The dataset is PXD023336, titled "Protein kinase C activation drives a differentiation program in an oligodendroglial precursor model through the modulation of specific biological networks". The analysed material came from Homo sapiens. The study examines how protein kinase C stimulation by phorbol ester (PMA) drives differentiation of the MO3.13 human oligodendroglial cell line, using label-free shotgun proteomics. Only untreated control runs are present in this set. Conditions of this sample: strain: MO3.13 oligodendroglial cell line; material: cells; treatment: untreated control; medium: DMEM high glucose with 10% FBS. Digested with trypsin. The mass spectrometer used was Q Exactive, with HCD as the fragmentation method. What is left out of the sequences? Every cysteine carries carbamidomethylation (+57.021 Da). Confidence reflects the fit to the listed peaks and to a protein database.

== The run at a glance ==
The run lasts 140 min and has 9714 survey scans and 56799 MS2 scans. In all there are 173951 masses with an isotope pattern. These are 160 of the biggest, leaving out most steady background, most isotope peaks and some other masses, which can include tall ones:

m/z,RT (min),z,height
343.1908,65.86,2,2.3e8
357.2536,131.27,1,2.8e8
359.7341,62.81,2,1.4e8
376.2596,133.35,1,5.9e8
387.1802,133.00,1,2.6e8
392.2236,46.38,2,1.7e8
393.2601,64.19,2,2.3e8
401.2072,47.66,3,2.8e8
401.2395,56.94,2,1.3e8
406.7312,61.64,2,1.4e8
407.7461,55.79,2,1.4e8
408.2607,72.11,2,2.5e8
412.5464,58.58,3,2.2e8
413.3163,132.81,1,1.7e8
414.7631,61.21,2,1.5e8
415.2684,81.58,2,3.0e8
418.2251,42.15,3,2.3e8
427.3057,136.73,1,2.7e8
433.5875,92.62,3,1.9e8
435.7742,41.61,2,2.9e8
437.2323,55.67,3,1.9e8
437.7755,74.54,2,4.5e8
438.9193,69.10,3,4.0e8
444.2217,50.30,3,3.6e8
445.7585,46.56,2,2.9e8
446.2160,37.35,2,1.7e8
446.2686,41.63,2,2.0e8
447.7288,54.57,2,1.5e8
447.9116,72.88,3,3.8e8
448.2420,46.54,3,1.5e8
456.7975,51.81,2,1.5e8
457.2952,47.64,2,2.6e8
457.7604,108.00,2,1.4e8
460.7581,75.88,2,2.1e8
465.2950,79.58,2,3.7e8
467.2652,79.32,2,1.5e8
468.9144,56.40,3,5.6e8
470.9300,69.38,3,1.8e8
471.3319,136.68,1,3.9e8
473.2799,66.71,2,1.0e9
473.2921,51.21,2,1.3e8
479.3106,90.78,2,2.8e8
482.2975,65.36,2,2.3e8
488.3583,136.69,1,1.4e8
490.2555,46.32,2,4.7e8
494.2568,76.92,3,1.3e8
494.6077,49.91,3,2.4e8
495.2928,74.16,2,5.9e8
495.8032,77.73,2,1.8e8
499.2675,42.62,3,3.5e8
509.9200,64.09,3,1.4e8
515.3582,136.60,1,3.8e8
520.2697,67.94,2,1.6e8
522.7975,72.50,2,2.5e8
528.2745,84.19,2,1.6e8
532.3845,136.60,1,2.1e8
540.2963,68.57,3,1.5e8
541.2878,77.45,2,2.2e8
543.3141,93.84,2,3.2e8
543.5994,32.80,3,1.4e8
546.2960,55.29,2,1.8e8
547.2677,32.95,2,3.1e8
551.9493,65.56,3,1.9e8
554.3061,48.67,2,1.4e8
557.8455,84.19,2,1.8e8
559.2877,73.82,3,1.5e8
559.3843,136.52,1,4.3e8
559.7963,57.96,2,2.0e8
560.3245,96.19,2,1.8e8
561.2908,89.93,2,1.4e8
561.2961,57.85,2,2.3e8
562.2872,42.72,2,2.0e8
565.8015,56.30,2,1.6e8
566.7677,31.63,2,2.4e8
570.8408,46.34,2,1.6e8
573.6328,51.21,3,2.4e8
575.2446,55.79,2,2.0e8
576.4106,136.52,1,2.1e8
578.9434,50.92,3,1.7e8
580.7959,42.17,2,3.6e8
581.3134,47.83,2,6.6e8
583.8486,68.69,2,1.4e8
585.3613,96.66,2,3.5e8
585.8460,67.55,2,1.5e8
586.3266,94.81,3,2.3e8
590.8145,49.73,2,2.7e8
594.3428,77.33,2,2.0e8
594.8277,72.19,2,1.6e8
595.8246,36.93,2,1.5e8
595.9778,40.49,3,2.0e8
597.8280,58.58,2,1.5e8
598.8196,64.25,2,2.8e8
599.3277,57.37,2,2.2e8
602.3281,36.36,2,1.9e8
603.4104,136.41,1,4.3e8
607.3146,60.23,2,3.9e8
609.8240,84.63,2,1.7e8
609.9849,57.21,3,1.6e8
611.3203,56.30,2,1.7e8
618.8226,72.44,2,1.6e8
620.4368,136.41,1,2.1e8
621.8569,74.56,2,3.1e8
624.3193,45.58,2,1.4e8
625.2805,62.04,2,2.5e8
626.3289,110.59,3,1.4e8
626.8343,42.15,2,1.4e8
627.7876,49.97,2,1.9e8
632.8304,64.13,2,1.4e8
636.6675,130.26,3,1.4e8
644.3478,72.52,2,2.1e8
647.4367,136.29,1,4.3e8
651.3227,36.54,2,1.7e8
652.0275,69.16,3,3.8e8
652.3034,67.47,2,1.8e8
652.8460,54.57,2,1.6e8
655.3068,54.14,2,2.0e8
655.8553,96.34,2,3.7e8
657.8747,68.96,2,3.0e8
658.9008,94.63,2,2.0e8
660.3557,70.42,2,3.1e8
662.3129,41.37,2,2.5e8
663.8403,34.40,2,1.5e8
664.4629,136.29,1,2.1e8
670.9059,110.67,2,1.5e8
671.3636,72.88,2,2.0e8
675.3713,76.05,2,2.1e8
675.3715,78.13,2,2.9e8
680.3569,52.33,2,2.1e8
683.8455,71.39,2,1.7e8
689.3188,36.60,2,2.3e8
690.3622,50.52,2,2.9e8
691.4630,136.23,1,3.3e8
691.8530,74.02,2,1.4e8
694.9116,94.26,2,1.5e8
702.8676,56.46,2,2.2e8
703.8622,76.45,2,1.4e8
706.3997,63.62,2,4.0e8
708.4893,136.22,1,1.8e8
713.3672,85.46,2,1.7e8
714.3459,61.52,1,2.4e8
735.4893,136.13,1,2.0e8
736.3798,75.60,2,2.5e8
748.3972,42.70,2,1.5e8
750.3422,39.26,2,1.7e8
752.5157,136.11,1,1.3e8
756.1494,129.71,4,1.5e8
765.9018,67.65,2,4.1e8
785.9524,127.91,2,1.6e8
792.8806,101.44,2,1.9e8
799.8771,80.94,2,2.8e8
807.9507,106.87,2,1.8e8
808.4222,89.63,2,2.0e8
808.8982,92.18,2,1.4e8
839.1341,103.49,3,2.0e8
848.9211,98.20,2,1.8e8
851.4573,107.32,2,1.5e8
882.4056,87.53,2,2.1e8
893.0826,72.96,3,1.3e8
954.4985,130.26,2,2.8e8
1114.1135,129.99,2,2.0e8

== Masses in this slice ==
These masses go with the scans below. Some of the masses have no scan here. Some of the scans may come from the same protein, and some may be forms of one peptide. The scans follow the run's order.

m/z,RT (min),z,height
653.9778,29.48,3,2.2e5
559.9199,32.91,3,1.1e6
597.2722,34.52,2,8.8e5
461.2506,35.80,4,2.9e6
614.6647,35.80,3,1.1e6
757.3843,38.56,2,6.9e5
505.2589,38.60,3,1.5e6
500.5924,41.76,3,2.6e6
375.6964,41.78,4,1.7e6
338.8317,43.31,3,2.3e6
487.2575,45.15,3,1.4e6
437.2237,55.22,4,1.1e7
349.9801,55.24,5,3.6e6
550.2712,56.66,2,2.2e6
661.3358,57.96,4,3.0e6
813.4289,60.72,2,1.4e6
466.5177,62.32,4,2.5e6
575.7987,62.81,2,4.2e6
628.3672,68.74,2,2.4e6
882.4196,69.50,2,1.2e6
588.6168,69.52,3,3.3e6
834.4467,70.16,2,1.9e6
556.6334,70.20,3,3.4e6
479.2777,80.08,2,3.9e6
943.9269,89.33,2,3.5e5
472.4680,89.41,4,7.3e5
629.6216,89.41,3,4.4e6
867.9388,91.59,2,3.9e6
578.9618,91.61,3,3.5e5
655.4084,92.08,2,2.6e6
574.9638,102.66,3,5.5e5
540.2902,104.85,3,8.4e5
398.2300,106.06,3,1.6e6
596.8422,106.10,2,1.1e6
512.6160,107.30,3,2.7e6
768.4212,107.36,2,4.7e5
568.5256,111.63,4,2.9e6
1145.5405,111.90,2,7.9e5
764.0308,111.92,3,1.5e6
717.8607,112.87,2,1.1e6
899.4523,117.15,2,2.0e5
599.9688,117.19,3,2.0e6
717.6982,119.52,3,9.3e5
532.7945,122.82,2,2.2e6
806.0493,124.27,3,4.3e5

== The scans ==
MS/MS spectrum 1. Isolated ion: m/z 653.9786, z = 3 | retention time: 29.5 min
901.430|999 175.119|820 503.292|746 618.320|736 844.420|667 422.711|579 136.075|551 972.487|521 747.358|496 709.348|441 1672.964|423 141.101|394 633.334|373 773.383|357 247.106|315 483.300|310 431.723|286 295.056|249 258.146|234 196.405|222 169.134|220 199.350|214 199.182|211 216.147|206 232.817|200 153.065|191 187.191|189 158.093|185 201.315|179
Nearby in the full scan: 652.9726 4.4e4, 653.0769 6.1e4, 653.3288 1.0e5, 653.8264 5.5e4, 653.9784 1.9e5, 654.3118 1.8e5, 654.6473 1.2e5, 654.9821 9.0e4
Possible sequences:
- LLREDSCNAGPEDIQSR (prob. 0.90)
Protein: Muskelin (MKLN1, Q9UL63)
Marked peaks:
y1-NH3: 158.09
y1: 175.12
a2: 199.18
y7++: 422.71
y4: 503.29
y5: 618.32
y6: 747.36
y7: 844.42
y8: 901.43
y9: 972.49

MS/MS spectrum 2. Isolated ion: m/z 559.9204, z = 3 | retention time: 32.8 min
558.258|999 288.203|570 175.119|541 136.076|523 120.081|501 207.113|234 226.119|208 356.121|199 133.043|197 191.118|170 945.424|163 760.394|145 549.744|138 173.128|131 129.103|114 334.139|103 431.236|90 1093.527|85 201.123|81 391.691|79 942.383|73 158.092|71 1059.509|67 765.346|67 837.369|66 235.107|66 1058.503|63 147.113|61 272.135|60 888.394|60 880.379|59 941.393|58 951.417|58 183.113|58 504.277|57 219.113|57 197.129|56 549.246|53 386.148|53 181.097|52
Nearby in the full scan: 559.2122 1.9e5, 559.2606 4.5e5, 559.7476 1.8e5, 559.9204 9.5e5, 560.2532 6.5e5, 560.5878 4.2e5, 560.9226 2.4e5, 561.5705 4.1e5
Possible sequences:
- AYCPQIGCSHTDIR (prob. 0.99)
Protein: E3 SUMO-protein ligase NSE2 (NSMCE2, Q96MF7)
Marked peaks:
imm C(cam): 133.04
imm Y: 136.08
y1-NH3: 158.09
y1: 175.12
a2: 207.11
b2: 235.11
y2: 288.20
int. CPQ: 386.15
y4: 504.28
y7: 888.39
y8: 945.42
y9: 1058.50
y9 isotope: 1059.51

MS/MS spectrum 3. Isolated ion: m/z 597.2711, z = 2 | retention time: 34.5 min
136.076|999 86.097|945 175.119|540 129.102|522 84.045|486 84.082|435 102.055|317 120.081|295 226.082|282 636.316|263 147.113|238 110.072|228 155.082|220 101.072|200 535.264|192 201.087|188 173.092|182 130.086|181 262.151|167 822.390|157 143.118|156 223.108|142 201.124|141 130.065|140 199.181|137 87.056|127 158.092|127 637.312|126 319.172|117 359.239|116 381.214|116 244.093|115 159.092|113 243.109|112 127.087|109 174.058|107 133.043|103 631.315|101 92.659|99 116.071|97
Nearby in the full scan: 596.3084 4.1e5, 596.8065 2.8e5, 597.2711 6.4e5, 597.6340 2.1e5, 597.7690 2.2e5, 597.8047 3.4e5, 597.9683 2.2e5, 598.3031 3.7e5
Possible sequences:
- ENQWTCISR (prob. 0.99)
Protein: Muskelin (MKLN1, Q9UL63)
Marked peaks:
imm E-H2O: 84.05
imm L/I: 86.10
imm N: 87.06
imm Q: 101.07
a1: 102.06
imm C(cam): 133.04
y1-NH3: 158.09
imm W: 159.09
y1: 175.12
b2-H2O: 226.08
b2: 244.09
y2: 262.15
y4: 535.26
y5: 636.32
y6: 822.39

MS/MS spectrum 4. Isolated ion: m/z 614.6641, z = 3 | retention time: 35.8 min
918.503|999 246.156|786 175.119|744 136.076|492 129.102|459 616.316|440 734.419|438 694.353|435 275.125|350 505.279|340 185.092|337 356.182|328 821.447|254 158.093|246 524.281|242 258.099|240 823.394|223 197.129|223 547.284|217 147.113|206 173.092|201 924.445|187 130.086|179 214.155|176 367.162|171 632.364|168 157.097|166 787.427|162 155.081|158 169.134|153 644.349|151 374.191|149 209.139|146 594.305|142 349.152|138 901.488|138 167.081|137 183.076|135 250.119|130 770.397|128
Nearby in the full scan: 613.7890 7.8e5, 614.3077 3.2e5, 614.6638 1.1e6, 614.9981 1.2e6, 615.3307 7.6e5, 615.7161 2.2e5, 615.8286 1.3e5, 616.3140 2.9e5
Possible sequences:
- HHVLQTAHPSPLSVYR (prob. 0.99)
Protein: Uracil-DNA glycosylase (UNG, P13051)
Marked peaks:
imm Y: 136.08
int. TA-H2O: 155.08
int. PS-CO: 157.10
y1-NH3: 158.09
int. PS-H2O: 167.08
int. TA: 173.09
y1: 175.12
int. PS: 185.09
b2: 275.13
b3-H2O: 356.18
b3: 374.19
y4: 524.28
b11-H2O++: 594.31
y6: 734.42
b7-NH3: 770.40
b7: 787.43
y7: 821.45
y8-NH3: 901.49
y8: 918.50
Further peaks fit a co-eluting peptide: EATTEFSVDAR, charge 2, m/z 613.29; its peaks: y2 246.16, y5 547.28, y6 694.35, y7 823.39, y8 924.45

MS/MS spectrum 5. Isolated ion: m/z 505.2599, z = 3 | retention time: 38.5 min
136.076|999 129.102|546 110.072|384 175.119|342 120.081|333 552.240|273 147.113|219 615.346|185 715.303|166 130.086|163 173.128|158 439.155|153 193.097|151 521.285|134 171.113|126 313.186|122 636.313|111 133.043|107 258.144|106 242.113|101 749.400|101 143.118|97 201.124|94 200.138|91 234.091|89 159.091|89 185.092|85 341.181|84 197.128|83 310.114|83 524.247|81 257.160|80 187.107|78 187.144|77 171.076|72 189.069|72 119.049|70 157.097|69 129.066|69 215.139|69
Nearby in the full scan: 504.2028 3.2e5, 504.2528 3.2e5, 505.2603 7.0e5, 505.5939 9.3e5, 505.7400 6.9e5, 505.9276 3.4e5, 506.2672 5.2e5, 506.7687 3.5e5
Possible sequences:
- HGDEIYIAPSGVQK (prob. 0.90)
Protein: Methylthioribulose-1-phosphate dehydratase (APIP, Q96GX9)
Marked peaks:
imm H: 110.07
y1-H2O: 129.10
y1-NH3: 130.09
imm Y: 136.08
y1: 147.11
int. GV: 157.10
int. PS: 185.09
int. PSG: 242.11
y2-H2O: 257.16
y2-NH3: 258.14
b3: 310.11
int. PSGV: 341.18
b4: 439.16
a5: 524.25
b5: 552.24
y6: 615.35
b6: 715.30

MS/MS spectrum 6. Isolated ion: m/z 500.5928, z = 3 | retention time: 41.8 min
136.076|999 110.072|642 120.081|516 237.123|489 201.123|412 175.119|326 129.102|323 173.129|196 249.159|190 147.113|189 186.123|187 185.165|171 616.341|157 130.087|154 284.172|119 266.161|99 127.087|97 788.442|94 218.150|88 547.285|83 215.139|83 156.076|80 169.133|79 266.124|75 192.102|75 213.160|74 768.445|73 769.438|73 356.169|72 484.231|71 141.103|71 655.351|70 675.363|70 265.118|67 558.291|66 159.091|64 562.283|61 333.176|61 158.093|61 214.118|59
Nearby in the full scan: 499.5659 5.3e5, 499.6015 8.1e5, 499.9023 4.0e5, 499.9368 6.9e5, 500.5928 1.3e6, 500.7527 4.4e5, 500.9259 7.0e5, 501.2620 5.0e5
Possible sequences:
- FAHQLVYDELHK (prob. 0.90)
Protein: Muskelin (MKLN1, Q9UL63)
Marked peaks:
imm H: 110.07
imm F: 120.08
y1-H2O: 129.10
y1-NH3: 130.09
imm Y: 136.08
y1: 147.11
y2-H2O: 266.16
y2: 284.17
b3: 356.17
b4: 484.23

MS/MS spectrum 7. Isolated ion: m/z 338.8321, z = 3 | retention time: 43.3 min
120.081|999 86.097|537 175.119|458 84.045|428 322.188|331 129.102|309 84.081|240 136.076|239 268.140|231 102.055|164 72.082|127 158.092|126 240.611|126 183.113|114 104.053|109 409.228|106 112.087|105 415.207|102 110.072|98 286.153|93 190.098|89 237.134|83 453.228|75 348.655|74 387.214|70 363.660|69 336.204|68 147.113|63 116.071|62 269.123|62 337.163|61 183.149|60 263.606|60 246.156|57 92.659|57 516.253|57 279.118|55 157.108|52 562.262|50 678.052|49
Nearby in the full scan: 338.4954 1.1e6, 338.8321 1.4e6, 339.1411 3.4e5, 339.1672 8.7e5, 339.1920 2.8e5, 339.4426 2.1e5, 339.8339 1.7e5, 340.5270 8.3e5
Possible sequences:
- ERFEMFR (prob. 0.98)
Protein: Cellular tumor antigen p53 (TP53, P04637)
Marked peaks:
imm E-H2O: 84.05
a1: 102.06
imm M: 104.05
imm R-NH3: 112.09
imm F: 120.08
y1-H2O: 157.11
y1-NH3: 158.09
y1: 175.12
b2-H2O: 268.14
b2-NH3: 269.12
int. MF: 279.12
b2: 286.15
y2: 322.19
b3-H2O: 415.21
y3: 453.23
b4: 562.26

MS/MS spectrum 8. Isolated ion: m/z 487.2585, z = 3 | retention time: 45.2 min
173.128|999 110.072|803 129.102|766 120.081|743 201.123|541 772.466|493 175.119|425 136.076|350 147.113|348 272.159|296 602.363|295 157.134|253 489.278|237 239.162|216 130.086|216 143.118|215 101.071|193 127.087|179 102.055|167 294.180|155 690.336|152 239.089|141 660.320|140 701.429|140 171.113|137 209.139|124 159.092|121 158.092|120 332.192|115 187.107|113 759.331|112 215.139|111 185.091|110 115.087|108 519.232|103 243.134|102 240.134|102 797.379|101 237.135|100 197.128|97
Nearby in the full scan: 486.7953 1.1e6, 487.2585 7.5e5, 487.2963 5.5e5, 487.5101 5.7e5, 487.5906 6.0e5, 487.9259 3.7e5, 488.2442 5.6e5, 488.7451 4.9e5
Possible sequences:
- LADIIHHWNANR (prob. 0.55)
Protein: Afadin (AFDN, P55196), if the peptide is right
Marked peaks:
imm H: 110.07
a2: 157.13
y1-NH3: 158.09
imm W: 159.09
y1: 175.12
a3: 272.16
b6++: 332.19
y5: 660.32
y6: 797.38

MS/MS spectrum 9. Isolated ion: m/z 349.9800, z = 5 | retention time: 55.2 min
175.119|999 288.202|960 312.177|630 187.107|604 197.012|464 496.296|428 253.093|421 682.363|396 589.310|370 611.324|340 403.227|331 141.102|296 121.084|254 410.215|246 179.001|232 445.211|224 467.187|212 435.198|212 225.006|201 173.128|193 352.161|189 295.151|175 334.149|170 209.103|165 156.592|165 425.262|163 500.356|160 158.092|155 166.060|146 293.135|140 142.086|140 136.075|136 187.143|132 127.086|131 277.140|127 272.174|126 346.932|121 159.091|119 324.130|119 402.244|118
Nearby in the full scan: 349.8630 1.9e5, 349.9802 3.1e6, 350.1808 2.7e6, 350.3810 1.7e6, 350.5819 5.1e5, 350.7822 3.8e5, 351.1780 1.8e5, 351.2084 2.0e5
Possible sequences:
- FDVHDVTLHADAIHR (prob. 0.99)
Protein: Elongation factor 2 (EEF2, P13639)
Marked peaks:
y2++: 156.59
y1-NH3: 158.09
y1: 175.12
y2-NH3: 295.15
y2: 312.18
int. HAD: 324.13
int. DVH: 352.16
y7++: 410.22
y3: 425.26
int. DVHD: 467.19
y4: 496.30
y5: 611.32
y6: 682.36

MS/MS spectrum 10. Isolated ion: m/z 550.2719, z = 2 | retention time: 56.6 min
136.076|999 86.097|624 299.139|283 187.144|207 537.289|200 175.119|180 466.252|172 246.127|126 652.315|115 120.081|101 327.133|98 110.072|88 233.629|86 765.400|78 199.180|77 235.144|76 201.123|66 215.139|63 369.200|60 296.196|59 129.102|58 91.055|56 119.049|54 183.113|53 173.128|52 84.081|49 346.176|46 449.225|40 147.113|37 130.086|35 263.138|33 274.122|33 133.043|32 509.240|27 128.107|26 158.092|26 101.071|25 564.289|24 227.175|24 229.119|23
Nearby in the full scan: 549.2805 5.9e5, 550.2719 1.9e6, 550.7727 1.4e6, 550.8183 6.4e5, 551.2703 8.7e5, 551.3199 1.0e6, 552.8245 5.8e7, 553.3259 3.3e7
Possible sequences:
- CLYVFGGQR (prob. 0.90)
Protein: Muskelin (MKLN1, Q9UL63)
Marked peaks:
imm L/I: 86.10
imm Q: 101.07
imm F: 120.08
a1: 133.04
imm Y: 136.08
y1-NH3: 158.09
y1: 175.12
int. YV-CO: 235.14
a2: 246.13
int. YV: 263.14
b2: 274.12
y5: 564.29

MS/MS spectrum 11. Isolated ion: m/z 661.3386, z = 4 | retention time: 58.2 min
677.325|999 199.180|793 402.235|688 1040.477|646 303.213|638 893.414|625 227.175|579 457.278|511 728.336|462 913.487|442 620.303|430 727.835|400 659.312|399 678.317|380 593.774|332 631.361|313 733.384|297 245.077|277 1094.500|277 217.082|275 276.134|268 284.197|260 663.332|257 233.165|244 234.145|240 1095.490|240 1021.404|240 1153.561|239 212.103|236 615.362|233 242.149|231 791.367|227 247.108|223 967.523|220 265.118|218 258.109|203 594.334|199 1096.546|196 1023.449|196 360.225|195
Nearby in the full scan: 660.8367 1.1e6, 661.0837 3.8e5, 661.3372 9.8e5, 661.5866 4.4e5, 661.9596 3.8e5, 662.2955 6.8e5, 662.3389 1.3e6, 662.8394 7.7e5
Possible sequences: unknown

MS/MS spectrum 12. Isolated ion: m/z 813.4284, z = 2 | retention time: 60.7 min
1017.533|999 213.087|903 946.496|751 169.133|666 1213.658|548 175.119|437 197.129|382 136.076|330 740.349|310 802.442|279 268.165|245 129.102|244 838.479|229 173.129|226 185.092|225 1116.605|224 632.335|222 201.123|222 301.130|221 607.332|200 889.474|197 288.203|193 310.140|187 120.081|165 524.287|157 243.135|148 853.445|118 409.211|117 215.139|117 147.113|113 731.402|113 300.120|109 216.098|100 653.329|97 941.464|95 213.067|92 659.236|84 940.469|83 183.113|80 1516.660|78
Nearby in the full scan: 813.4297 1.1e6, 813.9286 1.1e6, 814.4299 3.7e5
Possible sequences:
- LSPDPVAGSAVSQELR (prob. 0.99)
Protein: Telomerase Cajal body protein 1 (WRAP53, Q9BUR4)
Marked peaks:
int. PV-CO: 169.13
a2: 173.13
y1: 175.12
b2-H2O: 183.11
int. SP: 185.09
int. PV: 197.13
b2: 201.12
int. PD: 213.09
int. EL-CO: 215.14
int. SQ: 216.10
int. EL: 243.14
int. PVA: 268.17
y2: 288.20
int. SPD: 300.12
int. PDP: 310.14
int. PDPV: 409.21
y12++: 607.33
y5: 632.34
y6: 731.40
y7: 802.44
y8: 889.47
y9: 946.50
y10: 1017.53
y11: 1116.61
y12: 1213.66

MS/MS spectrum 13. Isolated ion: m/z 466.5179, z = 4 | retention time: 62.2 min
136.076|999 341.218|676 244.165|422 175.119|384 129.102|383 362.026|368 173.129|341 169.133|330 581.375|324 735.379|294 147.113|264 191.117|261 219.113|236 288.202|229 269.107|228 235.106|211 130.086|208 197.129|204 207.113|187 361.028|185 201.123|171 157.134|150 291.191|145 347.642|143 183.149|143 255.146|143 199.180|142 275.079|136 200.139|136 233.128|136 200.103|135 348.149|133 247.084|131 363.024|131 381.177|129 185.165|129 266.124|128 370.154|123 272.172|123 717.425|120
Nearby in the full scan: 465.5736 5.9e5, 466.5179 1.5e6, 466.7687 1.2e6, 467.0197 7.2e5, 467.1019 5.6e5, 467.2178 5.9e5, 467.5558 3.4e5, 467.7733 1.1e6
Possible sequences:
- YAEQLPVAQIIHQKPK (prob. 0.60)
Protein: GPI-anchor transamidase (PIGK, Q92643), if the peptide is right
Marked peaks:
y1-H2O: 129.10
y1-NH3: 130.09
imm Y: 136.08
y1: 147.11
a2: 207.11
b2: 235.11
y2: 244.17

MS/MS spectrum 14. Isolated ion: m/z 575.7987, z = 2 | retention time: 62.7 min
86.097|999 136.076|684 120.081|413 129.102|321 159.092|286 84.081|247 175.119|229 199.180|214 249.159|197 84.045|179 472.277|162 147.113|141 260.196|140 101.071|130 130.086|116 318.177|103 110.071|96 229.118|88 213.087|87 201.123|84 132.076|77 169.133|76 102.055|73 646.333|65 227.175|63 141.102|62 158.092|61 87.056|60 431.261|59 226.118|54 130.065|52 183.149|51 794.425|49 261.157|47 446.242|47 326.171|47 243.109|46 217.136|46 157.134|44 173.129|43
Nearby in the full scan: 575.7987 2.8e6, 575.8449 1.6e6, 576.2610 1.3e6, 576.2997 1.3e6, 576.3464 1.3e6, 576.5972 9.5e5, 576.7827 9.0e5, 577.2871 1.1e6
Possible sequences:
- YLQWEIGNK (prob. 0.99)
Protein: tRNA methyltransferase 10 homolog C (TRMT10C, Q7L0Y3)
Marked peaks:
imm E-H2O: 84.05
imm K-NH3: 84.08
imm L/I: 86.10
imm N: 87.06
imm Q: 101.07
imm E: 102.06
y1-H2O: 129.10
y1-NH3: 130.09
imm Y: 136.08
y1: 147.11
imm W: 159.09
a2: 249.16
y2: 261.16
y3: 318.18
y4: 431.26

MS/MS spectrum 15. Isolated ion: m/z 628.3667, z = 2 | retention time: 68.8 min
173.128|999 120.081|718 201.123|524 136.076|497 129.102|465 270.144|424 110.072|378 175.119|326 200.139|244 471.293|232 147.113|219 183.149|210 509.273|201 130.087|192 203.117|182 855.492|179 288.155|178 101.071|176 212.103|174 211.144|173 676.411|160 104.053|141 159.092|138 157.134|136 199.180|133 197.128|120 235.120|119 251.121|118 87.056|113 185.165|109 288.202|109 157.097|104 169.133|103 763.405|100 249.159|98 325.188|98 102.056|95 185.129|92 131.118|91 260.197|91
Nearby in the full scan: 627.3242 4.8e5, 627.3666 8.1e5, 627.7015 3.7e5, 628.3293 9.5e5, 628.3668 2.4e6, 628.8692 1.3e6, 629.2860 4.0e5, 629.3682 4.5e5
Possible sequences:
- TVSLPLSSPNIK (prob. 0.99)
Protein: Ankyrin repeat and KH domain-containing protein 1 (ANKHD1, Q8IWZ3)
Marked peaks:
imm N: 87.06
y1-H2O: 129.10
y1-NH3: 130.09
y1: 147.11
a2: 173.13
b2: 201.12
y2: 260.20
b3-H2O: 270.14
b3: 288.16
int. PNI: 325.19
y4: 471.29
y8: 855.49

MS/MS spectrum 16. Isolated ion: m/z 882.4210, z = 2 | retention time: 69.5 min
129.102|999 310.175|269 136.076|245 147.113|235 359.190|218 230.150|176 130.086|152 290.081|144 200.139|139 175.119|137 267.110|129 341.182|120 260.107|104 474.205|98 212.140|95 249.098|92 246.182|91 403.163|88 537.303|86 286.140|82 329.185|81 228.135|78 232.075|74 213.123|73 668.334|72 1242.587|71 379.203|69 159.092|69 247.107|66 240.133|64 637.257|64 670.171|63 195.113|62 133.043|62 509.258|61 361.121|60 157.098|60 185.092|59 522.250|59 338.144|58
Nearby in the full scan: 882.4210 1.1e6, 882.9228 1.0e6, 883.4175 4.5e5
Possible sequences:
- TKEYTACELMNIYK (prob. 0.99)
Protein: Phenylalanine--tRNA ligase beta subunit (FARSB, Q9NSD9)
Marked peaks:
y1-H2O: 129.10
y1-NH3: 130.09
imm C(cam): 133.04
imm Y: 136.08
y1: 147.11
b2-H2O: 212.14
b2-NH3: 213.12
b2: 230.15
y2: 310.18
b3-H2O: 341.18
b3: 359.19
int. CEL: 403.16
b4: 522.25
y4: 537.30
y5: 668.33
y10: 1242.59

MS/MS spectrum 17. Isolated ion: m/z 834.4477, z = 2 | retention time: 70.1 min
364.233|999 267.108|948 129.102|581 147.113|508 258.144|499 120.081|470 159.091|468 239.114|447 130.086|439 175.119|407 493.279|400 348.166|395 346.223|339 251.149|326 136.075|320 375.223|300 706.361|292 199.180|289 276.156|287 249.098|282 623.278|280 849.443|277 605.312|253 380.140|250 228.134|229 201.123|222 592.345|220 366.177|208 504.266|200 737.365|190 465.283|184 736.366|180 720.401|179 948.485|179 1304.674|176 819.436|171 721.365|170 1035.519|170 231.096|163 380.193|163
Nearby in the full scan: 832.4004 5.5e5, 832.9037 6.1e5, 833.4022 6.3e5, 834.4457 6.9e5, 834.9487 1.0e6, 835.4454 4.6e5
Possible sequences:
- LLHEVQELTTEVEK (prob. 0.99)
Protein: Dynactin subunit 2 (DCTN2, Q13561)
Marked peaks:
y1-H2O: 129.10
y1-NH3: 130.09
y1: 147.11
a2: 199.18
int. VQ: 228.13
int. TE: 231.10
int. HE-CO: 239.11
int. HE-H2O: 249.10
int. LH: 251.15
y2-H2O: 258.14
int. HE: 267.11
y2: 276.16
b3-H2O: 346.22
int. HEV-H2O: 348.17
b3: 364.23
int. HEV: 366.18
y3: 375.22
int. LHE: 380.19
a4: 465.28
b4: 493.28
y4: 504.27
b5: 592.35
y5: 605.31
y6: 706.36
b6: 720.40
y12++: 721.37
y7: 819.44
b7: 849.44
y8: 948.49
y11: 1304.67

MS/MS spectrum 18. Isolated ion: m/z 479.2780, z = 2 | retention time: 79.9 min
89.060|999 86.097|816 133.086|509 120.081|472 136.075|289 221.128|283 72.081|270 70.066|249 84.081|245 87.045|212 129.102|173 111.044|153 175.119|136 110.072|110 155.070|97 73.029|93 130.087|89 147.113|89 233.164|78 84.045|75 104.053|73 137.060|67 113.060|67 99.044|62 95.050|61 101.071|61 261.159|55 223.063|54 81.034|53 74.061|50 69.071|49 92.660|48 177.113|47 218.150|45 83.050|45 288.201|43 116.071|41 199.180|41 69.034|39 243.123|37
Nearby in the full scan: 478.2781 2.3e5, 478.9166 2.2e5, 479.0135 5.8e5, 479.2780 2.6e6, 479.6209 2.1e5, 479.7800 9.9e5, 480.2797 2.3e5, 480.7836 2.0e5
Possible sequences:
- KAQQAVANK (prob. 0.90)
Protein: Double-stranded RNA-binding protein Staufen homolog 2 (STAU2, Q9NUL3)
Marked peaks:
imm V: 72.08
imm Q-NH3: 84.05
imm K-NH3: 84.08
imm Q: 101.07
y1-H2O: 129.10
y1-NH3: 130.09
y1: 147.11
y2: 261.16

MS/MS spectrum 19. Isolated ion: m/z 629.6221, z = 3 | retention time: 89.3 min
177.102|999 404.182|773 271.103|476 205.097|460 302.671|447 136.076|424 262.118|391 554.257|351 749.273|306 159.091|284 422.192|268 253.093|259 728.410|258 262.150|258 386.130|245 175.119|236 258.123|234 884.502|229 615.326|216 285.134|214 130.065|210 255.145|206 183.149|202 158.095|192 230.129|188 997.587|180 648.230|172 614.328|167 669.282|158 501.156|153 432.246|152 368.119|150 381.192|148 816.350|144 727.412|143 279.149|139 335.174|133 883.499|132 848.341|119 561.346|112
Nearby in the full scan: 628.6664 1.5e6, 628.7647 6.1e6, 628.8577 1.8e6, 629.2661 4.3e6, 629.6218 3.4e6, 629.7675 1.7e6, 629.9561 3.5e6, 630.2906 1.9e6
Possible sequences:
- HFHPLFEYFDYESR (prob. 0.99)
Protein: Vacuolar protein sorting-associated protein 35 (VPS35, Q96QK1)
Marked peaks:
imm Y: 136.08
y1: 175.12
y2: 262.15
b2: 285.13
b3-H2O: 404.18
b3: 422.19
y4: 554.26
y5: 669.28
y6: 816.35

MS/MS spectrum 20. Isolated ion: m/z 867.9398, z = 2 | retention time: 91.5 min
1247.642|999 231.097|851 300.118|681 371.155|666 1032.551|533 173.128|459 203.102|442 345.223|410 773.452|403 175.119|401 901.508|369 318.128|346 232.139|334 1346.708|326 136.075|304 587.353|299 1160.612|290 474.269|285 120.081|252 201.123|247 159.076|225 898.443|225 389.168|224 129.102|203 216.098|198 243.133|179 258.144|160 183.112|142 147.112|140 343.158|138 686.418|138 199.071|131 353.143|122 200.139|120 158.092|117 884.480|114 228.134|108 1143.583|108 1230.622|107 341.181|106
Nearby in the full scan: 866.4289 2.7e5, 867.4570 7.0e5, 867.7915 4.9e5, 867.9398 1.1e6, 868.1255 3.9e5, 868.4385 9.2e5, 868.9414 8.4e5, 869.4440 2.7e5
Possible sequences:
- TESAVSQMQSVIELGR (prob. 0.99)
Protein: Isoleucine--tRNA ligase, cytoplasmic (IARS1, P41252)
Marked peaks:
y1-NH3: 158.09
int. SA: 159.08
y1: 175.12
a2: 203.10
int. SQ: 216.10
b2: 231.10
y2: 232.14
int. IE: 243.13
int. SAV: 258.14
b3-H2O: 300.12
b3: 318.13
y3: 345.22
b4-H2O: 371.16
b4: 389.17
y4: 474.27
y5: 587.35
y6: 686.42
y7: 773.45
y8-NH3: 884.48
y8: 901.51
y9: 1032.55
y10-NH3: 1143.58
y10: 1160.61
y11-NH3: 1230.62
y11: 1247.64
y12: 1346.71

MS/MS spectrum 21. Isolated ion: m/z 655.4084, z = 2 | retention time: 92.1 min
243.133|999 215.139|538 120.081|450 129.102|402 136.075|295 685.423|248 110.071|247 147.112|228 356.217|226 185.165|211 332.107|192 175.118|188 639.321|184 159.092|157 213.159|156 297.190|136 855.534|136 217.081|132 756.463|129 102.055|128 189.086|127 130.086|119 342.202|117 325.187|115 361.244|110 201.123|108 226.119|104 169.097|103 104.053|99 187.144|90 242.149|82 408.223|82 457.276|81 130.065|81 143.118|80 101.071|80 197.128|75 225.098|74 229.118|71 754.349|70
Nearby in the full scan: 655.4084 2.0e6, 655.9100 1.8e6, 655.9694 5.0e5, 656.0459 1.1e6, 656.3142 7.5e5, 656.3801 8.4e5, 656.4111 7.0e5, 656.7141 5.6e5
Possible sequences:
- IELVVAPAGVTLK (prob. 0.99)
Protein: Inosine-5'-monophosphate dehydrogenase 1 (IMPDH1, P20839)
Marked peaks:
imm E: 102.06
y1-H2O: 129.10
y1-NH3: 130.09
y1: 147.11
a2: 215.14
int. PAG: 226.12
b2: 243.13
int. PAGV: 325.19
int. ELV: 342.20
b3: 356.22
y3: 361.24
y7: 685.42
y8: 756.46
y9: 855.53

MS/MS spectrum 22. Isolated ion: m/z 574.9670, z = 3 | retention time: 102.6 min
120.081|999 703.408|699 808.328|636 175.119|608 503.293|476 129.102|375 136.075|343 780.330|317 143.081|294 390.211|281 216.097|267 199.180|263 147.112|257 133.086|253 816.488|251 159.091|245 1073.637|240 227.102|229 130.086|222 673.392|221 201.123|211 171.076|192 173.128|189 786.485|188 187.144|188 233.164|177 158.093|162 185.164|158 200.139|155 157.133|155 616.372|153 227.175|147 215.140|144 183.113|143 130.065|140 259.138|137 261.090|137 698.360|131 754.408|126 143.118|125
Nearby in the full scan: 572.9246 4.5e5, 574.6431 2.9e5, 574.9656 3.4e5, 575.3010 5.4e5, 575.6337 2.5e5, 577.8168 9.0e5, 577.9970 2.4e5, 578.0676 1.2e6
Possible sequences:
- NTLCAPEVISLINTR with a sodium ion in place of a proton (+21.982 Da); the site is not settled (prob. 0.90)
Protein: FAS-associated factor 2 (FAF2, Q96CS3)
Marked peaks:
y1-NH3: 158.09
y1: 175.12
b2: 216.10
y2-NH3: 259.14
y3: 390.21
y4: 503.29
y5: 616.37
y6: 703.41
a7: 780.33
b7: 808.33
y7: 816.49

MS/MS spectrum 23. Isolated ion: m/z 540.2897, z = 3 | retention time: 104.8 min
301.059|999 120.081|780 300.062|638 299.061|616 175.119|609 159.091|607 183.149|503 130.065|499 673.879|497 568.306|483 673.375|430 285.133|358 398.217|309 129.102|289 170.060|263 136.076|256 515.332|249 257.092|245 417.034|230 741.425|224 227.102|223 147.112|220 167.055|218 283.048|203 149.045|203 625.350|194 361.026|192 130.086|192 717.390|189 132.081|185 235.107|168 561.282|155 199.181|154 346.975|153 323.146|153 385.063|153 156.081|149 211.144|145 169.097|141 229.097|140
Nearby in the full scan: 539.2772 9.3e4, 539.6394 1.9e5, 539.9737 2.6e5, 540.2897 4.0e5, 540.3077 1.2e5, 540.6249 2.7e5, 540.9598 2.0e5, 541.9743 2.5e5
Possible sequences:
- WSPIASTLPELVQR with a sodium ion in place of a proton (+21.982 Da) (unlocalised) (prob. 0.40)
Protein: Dynactin subunit 2 (DCTN2, Q13561), if the peptide is right
Marked peaks:
imm W: 159.09
y1: 175.12
y4: 515.33
y10++: 568.31
y12++: 673.38
y12++ isotope: 673.88

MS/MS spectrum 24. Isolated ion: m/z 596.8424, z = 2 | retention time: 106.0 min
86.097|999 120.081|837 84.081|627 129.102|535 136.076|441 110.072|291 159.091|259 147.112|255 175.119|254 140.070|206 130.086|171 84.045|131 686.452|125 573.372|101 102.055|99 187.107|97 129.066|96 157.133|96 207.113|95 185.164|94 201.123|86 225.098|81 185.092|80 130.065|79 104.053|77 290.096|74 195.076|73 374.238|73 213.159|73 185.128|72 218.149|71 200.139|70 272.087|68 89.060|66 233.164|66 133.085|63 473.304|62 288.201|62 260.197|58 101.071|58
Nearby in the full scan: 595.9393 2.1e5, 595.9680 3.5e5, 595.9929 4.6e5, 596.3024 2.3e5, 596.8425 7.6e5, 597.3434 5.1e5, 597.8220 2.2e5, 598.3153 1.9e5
Possible sequences:
- KADGLLGMFLK (prob. 0.90)
Protein: ER membrane protein complex subunit 1 (EMC1, Q8N766)
Marked peaks:
imm K-NH3: 84.08
imm L/I: 86.10
imm M: 104.05
imm F: 120.08
y1-H2O: 129.10
y1-NH3: 130.09
y1: 147.11
b2: 200.14
y2: 260.20

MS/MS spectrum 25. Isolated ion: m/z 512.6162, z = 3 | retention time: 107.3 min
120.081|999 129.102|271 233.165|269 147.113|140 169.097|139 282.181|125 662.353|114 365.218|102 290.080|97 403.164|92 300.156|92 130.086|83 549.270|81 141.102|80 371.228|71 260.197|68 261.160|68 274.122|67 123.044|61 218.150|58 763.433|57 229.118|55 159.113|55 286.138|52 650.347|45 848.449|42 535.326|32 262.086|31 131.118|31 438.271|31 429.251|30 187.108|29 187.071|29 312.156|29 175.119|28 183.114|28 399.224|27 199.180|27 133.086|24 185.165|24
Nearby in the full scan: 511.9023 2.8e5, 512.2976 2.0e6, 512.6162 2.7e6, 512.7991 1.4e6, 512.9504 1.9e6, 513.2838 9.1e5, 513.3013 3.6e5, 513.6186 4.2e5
Possible sequences:
- MKPALFSVLCEIK (prob. 0.90)
Protein: Pre-B-cell leukemia transcription factor 2 (PBX2, P40425) (or a close relative)
Marked peaks:
imm F: 120.08
y1-H2O: 129.10
y1-NH3: 130.09
int. PA-CO: 141.10
y1: 147.11
int. SV-CO: 159.11
int. PA: 169.10
int. SV: 187.11
int. LF-CO: 233.17
y2: 260.20
int. LF: 261.16
int. CE-CO: 262.09
int. LC: 274.12
int. PAL: 282.18
int. CE: 290.08
y3-H2O: 371.23
int. LCE: 403.16
int. PALF: 429.25
y4: 549.27
y5: 662.35
y7: 848.45

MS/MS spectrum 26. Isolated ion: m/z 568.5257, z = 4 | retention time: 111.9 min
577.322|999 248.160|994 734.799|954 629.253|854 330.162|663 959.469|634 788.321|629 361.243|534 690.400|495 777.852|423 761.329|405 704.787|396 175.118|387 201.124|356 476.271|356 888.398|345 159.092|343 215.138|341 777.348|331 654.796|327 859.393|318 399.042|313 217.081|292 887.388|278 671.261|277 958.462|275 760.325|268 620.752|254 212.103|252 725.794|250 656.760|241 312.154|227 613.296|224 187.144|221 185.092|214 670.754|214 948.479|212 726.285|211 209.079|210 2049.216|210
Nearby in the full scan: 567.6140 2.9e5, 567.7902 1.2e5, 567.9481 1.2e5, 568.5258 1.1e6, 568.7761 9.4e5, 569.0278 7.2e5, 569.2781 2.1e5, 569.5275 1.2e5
Possible sequences:
- KIWCFGPDGTGPNILTDITK, carrying a calcium ion in place of two protons (+37.947 Da) at an undetermined site (prob. 0.40)
Protein: Elongation factor 2 (EEF2, P13639), if the peptide is right
Marked peaks:
imm W: 159.09
y2: 248.16
int. LTD-H2O: 312.15
int. LTD: 330.16
y3: 361.24
y4: 476.27
y5: 577.32
b11++: 629.25
y6: 690.40
b13-H2O++: 725.79
b13-NH3++: 726.29
b13++: 734.80

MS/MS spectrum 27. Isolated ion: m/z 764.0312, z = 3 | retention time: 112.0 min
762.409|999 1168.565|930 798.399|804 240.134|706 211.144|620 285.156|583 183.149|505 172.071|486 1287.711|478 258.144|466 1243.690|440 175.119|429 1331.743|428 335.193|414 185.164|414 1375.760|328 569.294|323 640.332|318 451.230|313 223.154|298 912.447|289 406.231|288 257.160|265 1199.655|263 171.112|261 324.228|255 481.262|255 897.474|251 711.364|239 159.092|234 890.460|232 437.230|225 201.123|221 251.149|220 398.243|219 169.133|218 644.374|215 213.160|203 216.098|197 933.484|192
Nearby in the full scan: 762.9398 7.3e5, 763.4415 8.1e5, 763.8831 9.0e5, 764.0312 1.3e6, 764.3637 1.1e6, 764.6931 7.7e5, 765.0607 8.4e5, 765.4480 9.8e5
Possible sequences:
- VASMPLISSTCDMVSAAYASTK (prob. 0.90)
Protein: Perilipin-3 (PLIN3, O60664)
Marked peaks:
y3-H2O++: 159.09
b2: 171.11
b3-H2O: 240.13
b3: 258.14
int. PLI: 324.23
y3: 335.19
y4: 406.23
y5: 569.29
y6: 640.33
y7: 711.36
y8: 798.40
y9: 897.47

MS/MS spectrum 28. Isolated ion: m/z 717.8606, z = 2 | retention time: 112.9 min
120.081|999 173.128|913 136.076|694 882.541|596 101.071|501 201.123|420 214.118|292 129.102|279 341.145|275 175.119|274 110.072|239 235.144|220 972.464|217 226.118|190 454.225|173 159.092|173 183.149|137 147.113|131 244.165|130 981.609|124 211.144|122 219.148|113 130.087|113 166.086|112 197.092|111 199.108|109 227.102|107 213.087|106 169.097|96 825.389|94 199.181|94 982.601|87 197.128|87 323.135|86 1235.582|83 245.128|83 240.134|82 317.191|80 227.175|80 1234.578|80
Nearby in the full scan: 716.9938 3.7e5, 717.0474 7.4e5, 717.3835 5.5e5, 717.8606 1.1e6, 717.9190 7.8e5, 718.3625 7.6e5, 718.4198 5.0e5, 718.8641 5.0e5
Possible sequences: no reliable match

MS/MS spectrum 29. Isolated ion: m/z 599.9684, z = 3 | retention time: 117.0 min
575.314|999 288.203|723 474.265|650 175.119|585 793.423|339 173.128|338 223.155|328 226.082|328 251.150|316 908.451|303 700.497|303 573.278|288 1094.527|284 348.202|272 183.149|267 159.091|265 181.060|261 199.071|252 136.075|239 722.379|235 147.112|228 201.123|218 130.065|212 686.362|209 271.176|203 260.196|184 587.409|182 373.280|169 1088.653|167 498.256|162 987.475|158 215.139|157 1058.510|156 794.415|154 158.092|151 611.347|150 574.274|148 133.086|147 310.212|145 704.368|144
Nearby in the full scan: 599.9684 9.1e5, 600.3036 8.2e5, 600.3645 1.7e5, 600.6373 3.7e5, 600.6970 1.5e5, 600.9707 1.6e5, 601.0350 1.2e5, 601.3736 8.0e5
Possible sequences:
- ENPIHIWDAFTGELR (prob. 0.99)
Protein: Telomerase Cajal body protein 1 (WRAP53, Q9BUR4)
Marked peaks:
y1-NH3: 158.09
imm W: 159.09
y1: 175.12
int. IH-CO: 223.16
b2-H2O: 226.08
int. IH: 251.15
y2-NH3: 271.18
y2: 288.20
int. PIH: 348.20
y4: 474.27
b5-H2O: 573.28
y5: 575.31
b6-H2O: 686.36
b6: 704.37
y6: 722.38
y7: 793.42
y8: 908.45
b8-H2O: 987.48
b9-H2O: 1058.51
y9: 1094.53

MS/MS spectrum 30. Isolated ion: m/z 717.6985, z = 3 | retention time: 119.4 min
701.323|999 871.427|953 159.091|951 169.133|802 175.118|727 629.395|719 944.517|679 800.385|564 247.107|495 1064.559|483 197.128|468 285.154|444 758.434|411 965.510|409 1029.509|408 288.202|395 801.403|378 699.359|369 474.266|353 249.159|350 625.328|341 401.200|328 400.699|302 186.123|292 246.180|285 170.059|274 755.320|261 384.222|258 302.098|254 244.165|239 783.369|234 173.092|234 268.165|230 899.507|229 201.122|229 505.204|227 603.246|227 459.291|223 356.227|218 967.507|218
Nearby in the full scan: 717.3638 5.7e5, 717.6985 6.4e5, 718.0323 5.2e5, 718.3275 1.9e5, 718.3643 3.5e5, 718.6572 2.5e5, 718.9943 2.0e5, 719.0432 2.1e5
Possible sequences:
- SFLGYNPM[Oxidation]IPAENIENVVK (prob. 0.60)
Protein: Dynein axonemal heavy chain 10 (DNAH10, Q8IVF4), if the peptide is right
Marked peaks:
y2: 246.18
y4: 459.29
y8: 944.52

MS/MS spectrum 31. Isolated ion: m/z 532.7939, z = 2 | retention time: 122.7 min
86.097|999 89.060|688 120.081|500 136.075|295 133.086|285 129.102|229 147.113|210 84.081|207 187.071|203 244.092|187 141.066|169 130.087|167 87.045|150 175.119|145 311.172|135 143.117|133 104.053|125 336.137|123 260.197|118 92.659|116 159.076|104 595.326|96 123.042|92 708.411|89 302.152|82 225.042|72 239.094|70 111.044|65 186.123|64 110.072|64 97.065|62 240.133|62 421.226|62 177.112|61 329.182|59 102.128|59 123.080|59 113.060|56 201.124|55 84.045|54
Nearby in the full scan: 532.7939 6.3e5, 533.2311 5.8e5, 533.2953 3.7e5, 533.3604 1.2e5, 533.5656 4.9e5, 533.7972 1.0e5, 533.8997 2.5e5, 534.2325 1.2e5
Possible sequences:
- ADGLLGMFLK (prob. 0.99)
Protein: ER membrane protein complex subunit 1 (EMC1, Q8N766)
Marked peaks:
imm K-NH3: 84.08
imm L/I: 86.10
imm M: 104.05
imm F: 120.08
y1-H2O: 129.10
y1-NH3: 130.09
y1: 147.11
a2: 159.08
b2: 187.07
b3: 244.09
y2: 260.20
int. LGM: 302.15
int. GMF: 336.14
y5: 595.33
y6: 708.41

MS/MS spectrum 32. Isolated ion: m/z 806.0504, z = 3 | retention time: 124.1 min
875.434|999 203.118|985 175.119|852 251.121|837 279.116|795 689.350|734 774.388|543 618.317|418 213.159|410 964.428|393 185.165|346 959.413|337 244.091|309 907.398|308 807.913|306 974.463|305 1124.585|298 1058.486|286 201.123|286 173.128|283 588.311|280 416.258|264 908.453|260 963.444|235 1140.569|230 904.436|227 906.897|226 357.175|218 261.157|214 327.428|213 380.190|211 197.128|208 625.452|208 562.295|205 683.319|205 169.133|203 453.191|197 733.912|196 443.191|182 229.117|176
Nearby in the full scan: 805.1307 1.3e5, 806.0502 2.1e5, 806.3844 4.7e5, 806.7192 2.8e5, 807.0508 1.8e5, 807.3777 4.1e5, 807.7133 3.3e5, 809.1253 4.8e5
Possible sequences:
- FMLVLASNQPEQFDWAINDR + a sodium ion in place of a proton (+21.982 Da) (site open) (prob. 0.40)
Protein: ATPase family AAA domain-containing protein 3A (ATAD3A, Q9NVI7), if the peptide is right
Marked peaks:
y1: 175.12
a2: 251.12
b2: 279.12
y5: 588.31
y6: 774.39
y15++: 906.90
y15++ isotope: 907.40
y16++: 963.44

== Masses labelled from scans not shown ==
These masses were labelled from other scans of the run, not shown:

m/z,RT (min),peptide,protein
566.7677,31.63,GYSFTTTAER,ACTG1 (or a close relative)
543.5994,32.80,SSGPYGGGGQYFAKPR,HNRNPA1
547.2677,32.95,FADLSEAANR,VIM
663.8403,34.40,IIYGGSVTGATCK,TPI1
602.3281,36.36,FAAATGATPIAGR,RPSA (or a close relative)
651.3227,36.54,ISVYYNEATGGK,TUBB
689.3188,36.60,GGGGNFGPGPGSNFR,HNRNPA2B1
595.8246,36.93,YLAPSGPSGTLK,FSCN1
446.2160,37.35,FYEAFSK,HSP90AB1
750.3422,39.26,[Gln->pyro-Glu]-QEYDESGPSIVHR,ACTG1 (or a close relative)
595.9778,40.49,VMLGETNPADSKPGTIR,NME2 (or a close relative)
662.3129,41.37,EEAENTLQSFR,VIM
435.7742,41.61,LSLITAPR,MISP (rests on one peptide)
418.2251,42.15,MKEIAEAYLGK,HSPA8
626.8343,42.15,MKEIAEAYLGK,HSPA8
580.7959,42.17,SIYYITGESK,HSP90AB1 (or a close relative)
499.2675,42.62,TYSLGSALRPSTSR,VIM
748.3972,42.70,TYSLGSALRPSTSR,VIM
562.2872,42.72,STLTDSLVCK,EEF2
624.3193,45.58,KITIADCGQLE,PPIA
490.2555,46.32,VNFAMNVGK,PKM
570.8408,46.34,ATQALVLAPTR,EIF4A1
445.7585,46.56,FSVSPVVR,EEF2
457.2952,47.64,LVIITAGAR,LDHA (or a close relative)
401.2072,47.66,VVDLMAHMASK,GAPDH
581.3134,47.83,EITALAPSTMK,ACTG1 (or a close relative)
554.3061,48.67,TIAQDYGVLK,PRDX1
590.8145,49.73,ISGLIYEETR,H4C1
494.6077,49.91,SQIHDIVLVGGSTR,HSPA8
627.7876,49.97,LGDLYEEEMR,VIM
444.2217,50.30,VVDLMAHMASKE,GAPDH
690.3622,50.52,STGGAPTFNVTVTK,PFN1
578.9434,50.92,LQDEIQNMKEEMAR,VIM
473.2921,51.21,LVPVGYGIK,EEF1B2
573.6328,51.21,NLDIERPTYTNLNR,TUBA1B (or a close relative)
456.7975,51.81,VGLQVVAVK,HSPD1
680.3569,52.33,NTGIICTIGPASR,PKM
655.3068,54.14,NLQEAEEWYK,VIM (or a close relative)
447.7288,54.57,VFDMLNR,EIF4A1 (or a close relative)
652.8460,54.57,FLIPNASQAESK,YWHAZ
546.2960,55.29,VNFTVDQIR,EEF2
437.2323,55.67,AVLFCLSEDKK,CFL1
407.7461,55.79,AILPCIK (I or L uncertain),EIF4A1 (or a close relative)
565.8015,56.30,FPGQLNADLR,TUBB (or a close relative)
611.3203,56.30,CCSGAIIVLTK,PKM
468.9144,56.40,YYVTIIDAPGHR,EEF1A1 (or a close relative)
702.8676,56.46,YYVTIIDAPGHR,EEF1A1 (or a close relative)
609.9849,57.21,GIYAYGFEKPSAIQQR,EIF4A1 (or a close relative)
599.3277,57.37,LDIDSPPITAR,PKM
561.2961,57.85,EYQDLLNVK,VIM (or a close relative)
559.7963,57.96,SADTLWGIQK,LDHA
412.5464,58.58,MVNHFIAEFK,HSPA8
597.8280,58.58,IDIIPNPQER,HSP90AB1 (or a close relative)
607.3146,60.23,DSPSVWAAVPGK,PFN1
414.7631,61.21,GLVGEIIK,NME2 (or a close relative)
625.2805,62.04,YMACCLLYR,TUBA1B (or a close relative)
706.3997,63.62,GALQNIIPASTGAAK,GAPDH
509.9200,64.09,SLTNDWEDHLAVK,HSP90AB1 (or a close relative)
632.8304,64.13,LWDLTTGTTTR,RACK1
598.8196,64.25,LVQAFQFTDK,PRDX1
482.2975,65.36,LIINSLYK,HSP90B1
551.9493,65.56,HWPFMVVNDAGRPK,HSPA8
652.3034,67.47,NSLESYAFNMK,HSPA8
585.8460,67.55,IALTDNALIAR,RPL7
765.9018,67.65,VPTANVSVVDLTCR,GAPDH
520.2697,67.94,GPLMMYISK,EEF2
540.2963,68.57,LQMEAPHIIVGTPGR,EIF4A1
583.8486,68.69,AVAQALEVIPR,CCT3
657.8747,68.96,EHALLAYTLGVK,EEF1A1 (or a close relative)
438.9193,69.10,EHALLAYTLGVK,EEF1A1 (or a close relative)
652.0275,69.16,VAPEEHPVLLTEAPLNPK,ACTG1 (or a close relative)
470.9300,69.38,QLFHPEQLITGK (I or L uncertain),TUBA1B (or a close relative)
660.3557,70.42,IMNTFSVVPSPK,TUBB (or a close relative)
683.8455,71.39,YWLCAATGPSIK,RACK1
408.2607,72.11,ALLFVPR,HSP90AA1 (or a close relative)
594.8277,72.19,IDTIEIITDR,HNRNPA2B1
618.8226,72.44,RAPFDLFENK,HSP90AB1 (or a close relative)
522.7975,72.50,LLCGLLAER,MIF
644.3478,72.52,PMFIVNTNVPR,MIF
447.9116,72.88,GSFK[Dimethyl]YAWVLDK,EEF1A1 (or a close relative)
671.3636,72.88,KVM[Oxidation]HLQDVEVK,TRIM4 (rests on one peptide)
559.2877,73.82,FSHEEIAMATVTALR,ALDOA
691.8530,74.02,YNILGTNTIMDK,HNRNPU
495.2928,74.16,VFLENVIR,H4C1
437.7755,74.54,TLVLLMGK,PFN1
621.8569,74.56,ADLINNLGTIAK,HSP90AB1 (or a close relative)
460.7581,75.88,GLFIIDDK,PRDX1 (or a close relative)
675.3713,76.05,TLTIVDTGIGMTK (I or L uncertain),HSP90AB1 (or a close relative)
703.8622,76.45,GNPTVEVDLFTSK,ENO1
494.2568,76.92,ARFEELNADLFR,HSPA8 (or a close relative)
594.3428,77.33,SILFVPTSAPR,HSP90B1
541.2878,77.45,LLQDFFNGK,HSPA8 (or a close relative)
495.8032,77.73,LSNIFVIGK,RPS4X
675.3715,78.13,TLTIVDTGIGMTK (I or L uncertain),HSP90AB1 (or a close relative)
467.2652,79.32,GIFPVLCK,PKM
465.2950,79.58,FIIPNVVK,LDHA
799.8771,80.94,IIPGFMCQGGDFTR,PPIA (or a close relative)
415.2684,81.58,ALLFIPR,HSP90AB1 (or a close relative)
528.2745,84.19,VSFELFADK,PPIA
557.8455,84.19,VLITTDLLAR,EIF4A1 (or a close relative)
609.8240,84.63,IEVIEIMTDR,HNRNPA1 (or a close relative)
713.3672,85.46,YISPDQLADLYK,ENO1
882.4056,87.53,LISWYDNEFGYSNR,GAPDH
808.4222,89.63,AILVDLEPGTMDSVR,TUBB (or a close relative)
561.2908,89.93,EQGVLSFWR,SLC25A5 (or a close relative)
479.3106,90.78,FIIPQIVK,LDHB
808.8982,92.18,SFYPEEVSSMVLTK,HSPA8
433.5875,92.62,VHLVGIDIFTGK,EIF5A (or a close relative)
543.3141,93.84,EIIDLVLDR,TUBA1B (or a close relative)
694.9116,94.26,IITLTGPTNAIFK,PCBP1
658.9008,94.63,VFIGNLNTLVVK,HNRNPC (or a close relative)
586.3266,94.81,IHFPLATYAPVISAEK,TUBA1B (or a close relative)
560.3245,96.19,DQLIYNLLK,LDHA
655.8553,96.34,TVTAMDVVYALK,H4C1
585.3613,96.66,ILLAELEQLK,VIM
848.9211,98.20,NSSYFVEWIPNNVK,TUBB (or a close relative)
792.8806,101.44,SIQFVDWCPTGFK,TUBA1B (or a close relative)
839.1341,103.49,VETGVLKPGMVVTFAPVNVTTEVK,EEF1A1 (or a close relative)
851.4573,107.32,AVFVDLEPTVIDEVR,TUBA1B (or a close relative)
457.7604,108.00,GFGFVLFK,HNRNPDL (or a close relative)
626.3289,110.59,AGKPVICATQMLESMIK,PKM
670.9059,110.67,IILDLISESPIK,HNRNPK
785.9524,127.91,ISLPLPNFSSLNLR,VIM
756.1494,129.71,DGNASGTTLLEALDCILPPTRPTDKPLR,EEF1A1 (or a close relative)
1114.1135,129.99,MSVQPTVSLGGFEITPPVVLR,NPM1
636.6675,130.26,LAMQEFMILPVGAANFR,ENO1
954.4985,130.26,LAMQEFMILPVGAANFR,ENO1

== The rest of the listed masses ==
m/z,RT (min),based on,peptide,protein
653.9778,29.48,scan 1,LLREDSCNAGPEDIQSR,MKLN1
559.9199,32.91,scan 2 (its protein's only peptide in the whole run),AYCPQIGCSHTDIR,NSMCE2 (rests on one peptide)
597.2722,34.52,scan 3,ENQWTCISR,MKLN1
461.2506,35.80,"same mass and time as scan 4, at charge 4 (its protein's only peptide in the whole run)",HHVLQTAHPSPLSVYR,UNG (rests on one peptide)
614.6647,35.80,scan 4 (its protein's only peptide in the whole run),HHVLQTAHPSPLSVYR,UNG (rests on one peptide)
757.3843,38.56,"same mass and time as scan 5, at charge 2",HGDEIYIAPSGVQK,APIP
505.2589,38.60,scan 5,HGDEIYIAPSGVQK,APIP
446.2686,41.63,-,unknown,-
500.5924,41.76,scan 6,FAHQLVYDELHK,MKLN1
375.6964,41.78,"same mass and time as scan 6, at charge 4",FAHQLVYDELHK,MKLN1
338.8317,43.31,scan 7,ERFEMFR,TP53
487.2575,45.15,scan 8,LADIIHHWNANR (uncertain),"AFDN, if the peptide is right"
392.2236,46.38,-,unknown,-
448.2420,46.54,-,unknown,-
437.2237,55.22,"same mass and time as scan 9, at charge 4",FDVHDVTLHADAIHR,EEF2
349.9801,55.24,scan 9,FDVHDVTLHADAIHR,EEF2
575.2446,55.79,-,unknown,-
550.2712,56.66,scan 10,CLYVFGGQR,MKLN1
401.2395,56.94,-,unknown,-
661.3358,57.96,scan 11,unknown,-
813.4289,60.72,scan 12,LSPDPVAGSAVSQELR,WRAP53
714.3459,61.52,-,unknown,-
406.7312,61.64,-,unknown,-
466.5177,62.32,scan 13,YAEQLPVAQIIHQKPK (uncertain),"PIGK, if the peptide is right"
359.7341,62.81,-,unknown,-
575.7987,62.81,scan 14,YLQWEIGNK,TRMT10C
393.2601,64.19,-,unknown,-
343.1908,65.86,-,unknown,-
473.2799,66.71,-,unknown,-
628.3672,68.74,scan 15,TVSLPLSSPNIK,ANKHD1
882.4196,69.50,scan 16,TKEYTACELMNIYK,FARSB
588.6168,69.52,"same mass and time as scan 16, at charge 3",TKEYTACELMNIYK,FARSB
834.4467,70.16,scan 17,LLHEVQELTTEVEK,DCTN2
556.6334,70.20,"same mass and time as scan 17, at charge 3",LLHEVQELTTEVEK,DCTN2
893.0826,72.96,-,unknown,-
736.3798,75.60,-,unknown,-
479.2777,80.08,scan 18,KAQQAVANK,STAU2
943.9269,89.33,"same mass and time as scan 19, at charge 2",HFHPLFEYFDYESR,VPS35
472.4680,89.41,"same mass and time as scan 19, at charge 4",HFHPLFEYFDYESR,VPS35
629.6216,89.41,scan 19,HFHPLFEYFDYESR,VPS35
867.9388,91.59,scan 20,TESAVSQMQSVIELGR,IARS1
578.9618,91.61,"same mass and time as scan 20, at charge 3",TESAVSQMQSVIELGR,IARS1
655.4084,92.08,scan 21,IELVVAPAGVTLK,IMPDH1
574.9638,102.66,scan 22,NTLCAPEVISLINTR + a sodium ion in place of a proton (+21.982 Da) (site open),FAF2
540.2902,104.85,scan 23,"WSPIASTLPELVQR, carrying a sodium ion in place of a proton (+21.982 Da) at an undetermined site (only a guess)","DCTN2, if the peptide is right"
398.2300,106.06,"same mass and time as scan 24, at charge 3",KADGLLGMFLK,EMC1
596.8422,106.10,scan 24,KADGLLGMFLK,EMC1
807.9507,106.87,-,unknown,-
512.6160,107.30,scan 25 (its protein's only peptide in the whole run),MKPALFSVLCEIK,PBX2 (or a close relative) (rests on one peptide)
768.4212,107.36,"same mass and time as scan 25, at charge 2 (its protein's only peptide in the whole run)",MKPALFSVLCEIK,PBX2 (or a close relative) (rests on one peptide)
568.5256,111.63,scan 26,"KIWCFGPDGTGPNILTDITK and a calcium ion in place of two protons (+37.947 Da), position not fixed by the fragments (only a guess)","EEF2, if the peptide is right"
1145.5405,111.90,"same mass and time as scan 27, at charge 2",VASMPLISSTCDMVSAAYASTK,PLIN3
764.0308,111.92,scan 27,VASMPLISSTCDMVSAAYASTK,PLIN3
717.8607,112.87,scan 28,unknown,-
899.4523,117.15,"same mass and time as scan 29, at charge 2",ENPIHIWDAFTGELR,WRAP53
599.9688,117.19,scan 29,ENPIHIWDAFTGELR,WRAP53
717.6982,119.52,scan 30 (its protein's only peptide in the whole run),SFLGYNPM[Oxidation]IPAENIENVVK (uncertain),"DNAH10, if the peptide is right (rests on one peptide)"
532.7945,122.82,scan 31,ADGLLGMFLK,EMC1
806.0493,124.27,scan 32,"FMLVLASNQPEQFDWAINDR plus a sodium ion in place of a proton (+21.982 Da), site not determined (only a guess)","ATAD3A, if the peptide is right"
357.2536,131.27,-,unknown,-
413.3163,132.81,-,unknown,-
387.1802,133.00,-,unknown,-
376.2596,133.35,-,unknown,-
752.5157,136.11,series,"likely a PEG-type polymer or detergent, one of a series 44.026 Da apart in neutral mass",-
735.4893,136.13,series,"likely a PEG-type polymer or detergent, one of a series 44.026 Da apart in neutral mass",-
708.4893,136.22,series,"likely a PEG-type polymer or detergent, one of a series 44.026 Da apart in neutral mass",-
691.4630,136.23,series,"likely a PEG-type polymer or detergent, one of a series 44.026 Da apart in neutral mass",-
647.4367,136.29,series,"likely a PEG-type polymer or detergent, one of a series 44.026 Da apart in neutral mass",-
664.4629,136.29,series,"likely a PEG-type polymer or detergent, one of a series 44.026 Da apart in neutral mass",-
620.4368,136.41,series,"likely a PEG-type polymer or detergent, one of a series 44.026 Da apart in neutral mass",-
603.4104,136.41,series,"likely a PEG-type polymer or detergent, one of a series 44.026 Da apart in neutral mass",-
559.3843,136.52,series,"likely a PEG-type polymer or detergent, one of a series 44.026 Da apart in neutral mass",-
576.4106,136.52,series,"likely a PEG-type polymer or detergent, one of a series 44.026 Da apart in neutral mass",-
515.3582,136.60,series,"likely a PEG-type polymer or detergent, one of a series 44.026 Da apart in neutral mass",-
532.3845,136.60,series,"likely a PEG-type polymer or detergent, one of a series 44.026 Da apart in neutral mass",-
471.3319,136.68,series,"likely a PEG-type polymer or detergent, one of a series 44.026 Da apart in neutral mass",-
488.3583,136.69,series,"likely a PEG-type polymer or detergent, one of a series 44.026 Da apart in neutral mass",-
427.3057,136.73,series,"likely a PEG-type polymer or detergent, one of a series 44.026 Da apart in neutral mass",-

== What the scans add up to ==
- Scans 1, 3, 6 and 10: 4 peptides of Muskelin (MKLN1, Q9UL63). These scans cover residues 307-315, 440-456, 469-477 and 585-596 of its 735 residues.
- Scans 12 and 29: 2 peptides of Telomerase Cajal body protein 1 (WRAP53, Q9BUR4). These scans cover residues 53-68 and 251-265 of its 548 residues.
- Scans 24 and 31: 2 peptides of ER membrane protein complex subunit 1 (EMC1, Q8N766). These scans cover residues 476-486 of its 993 residues.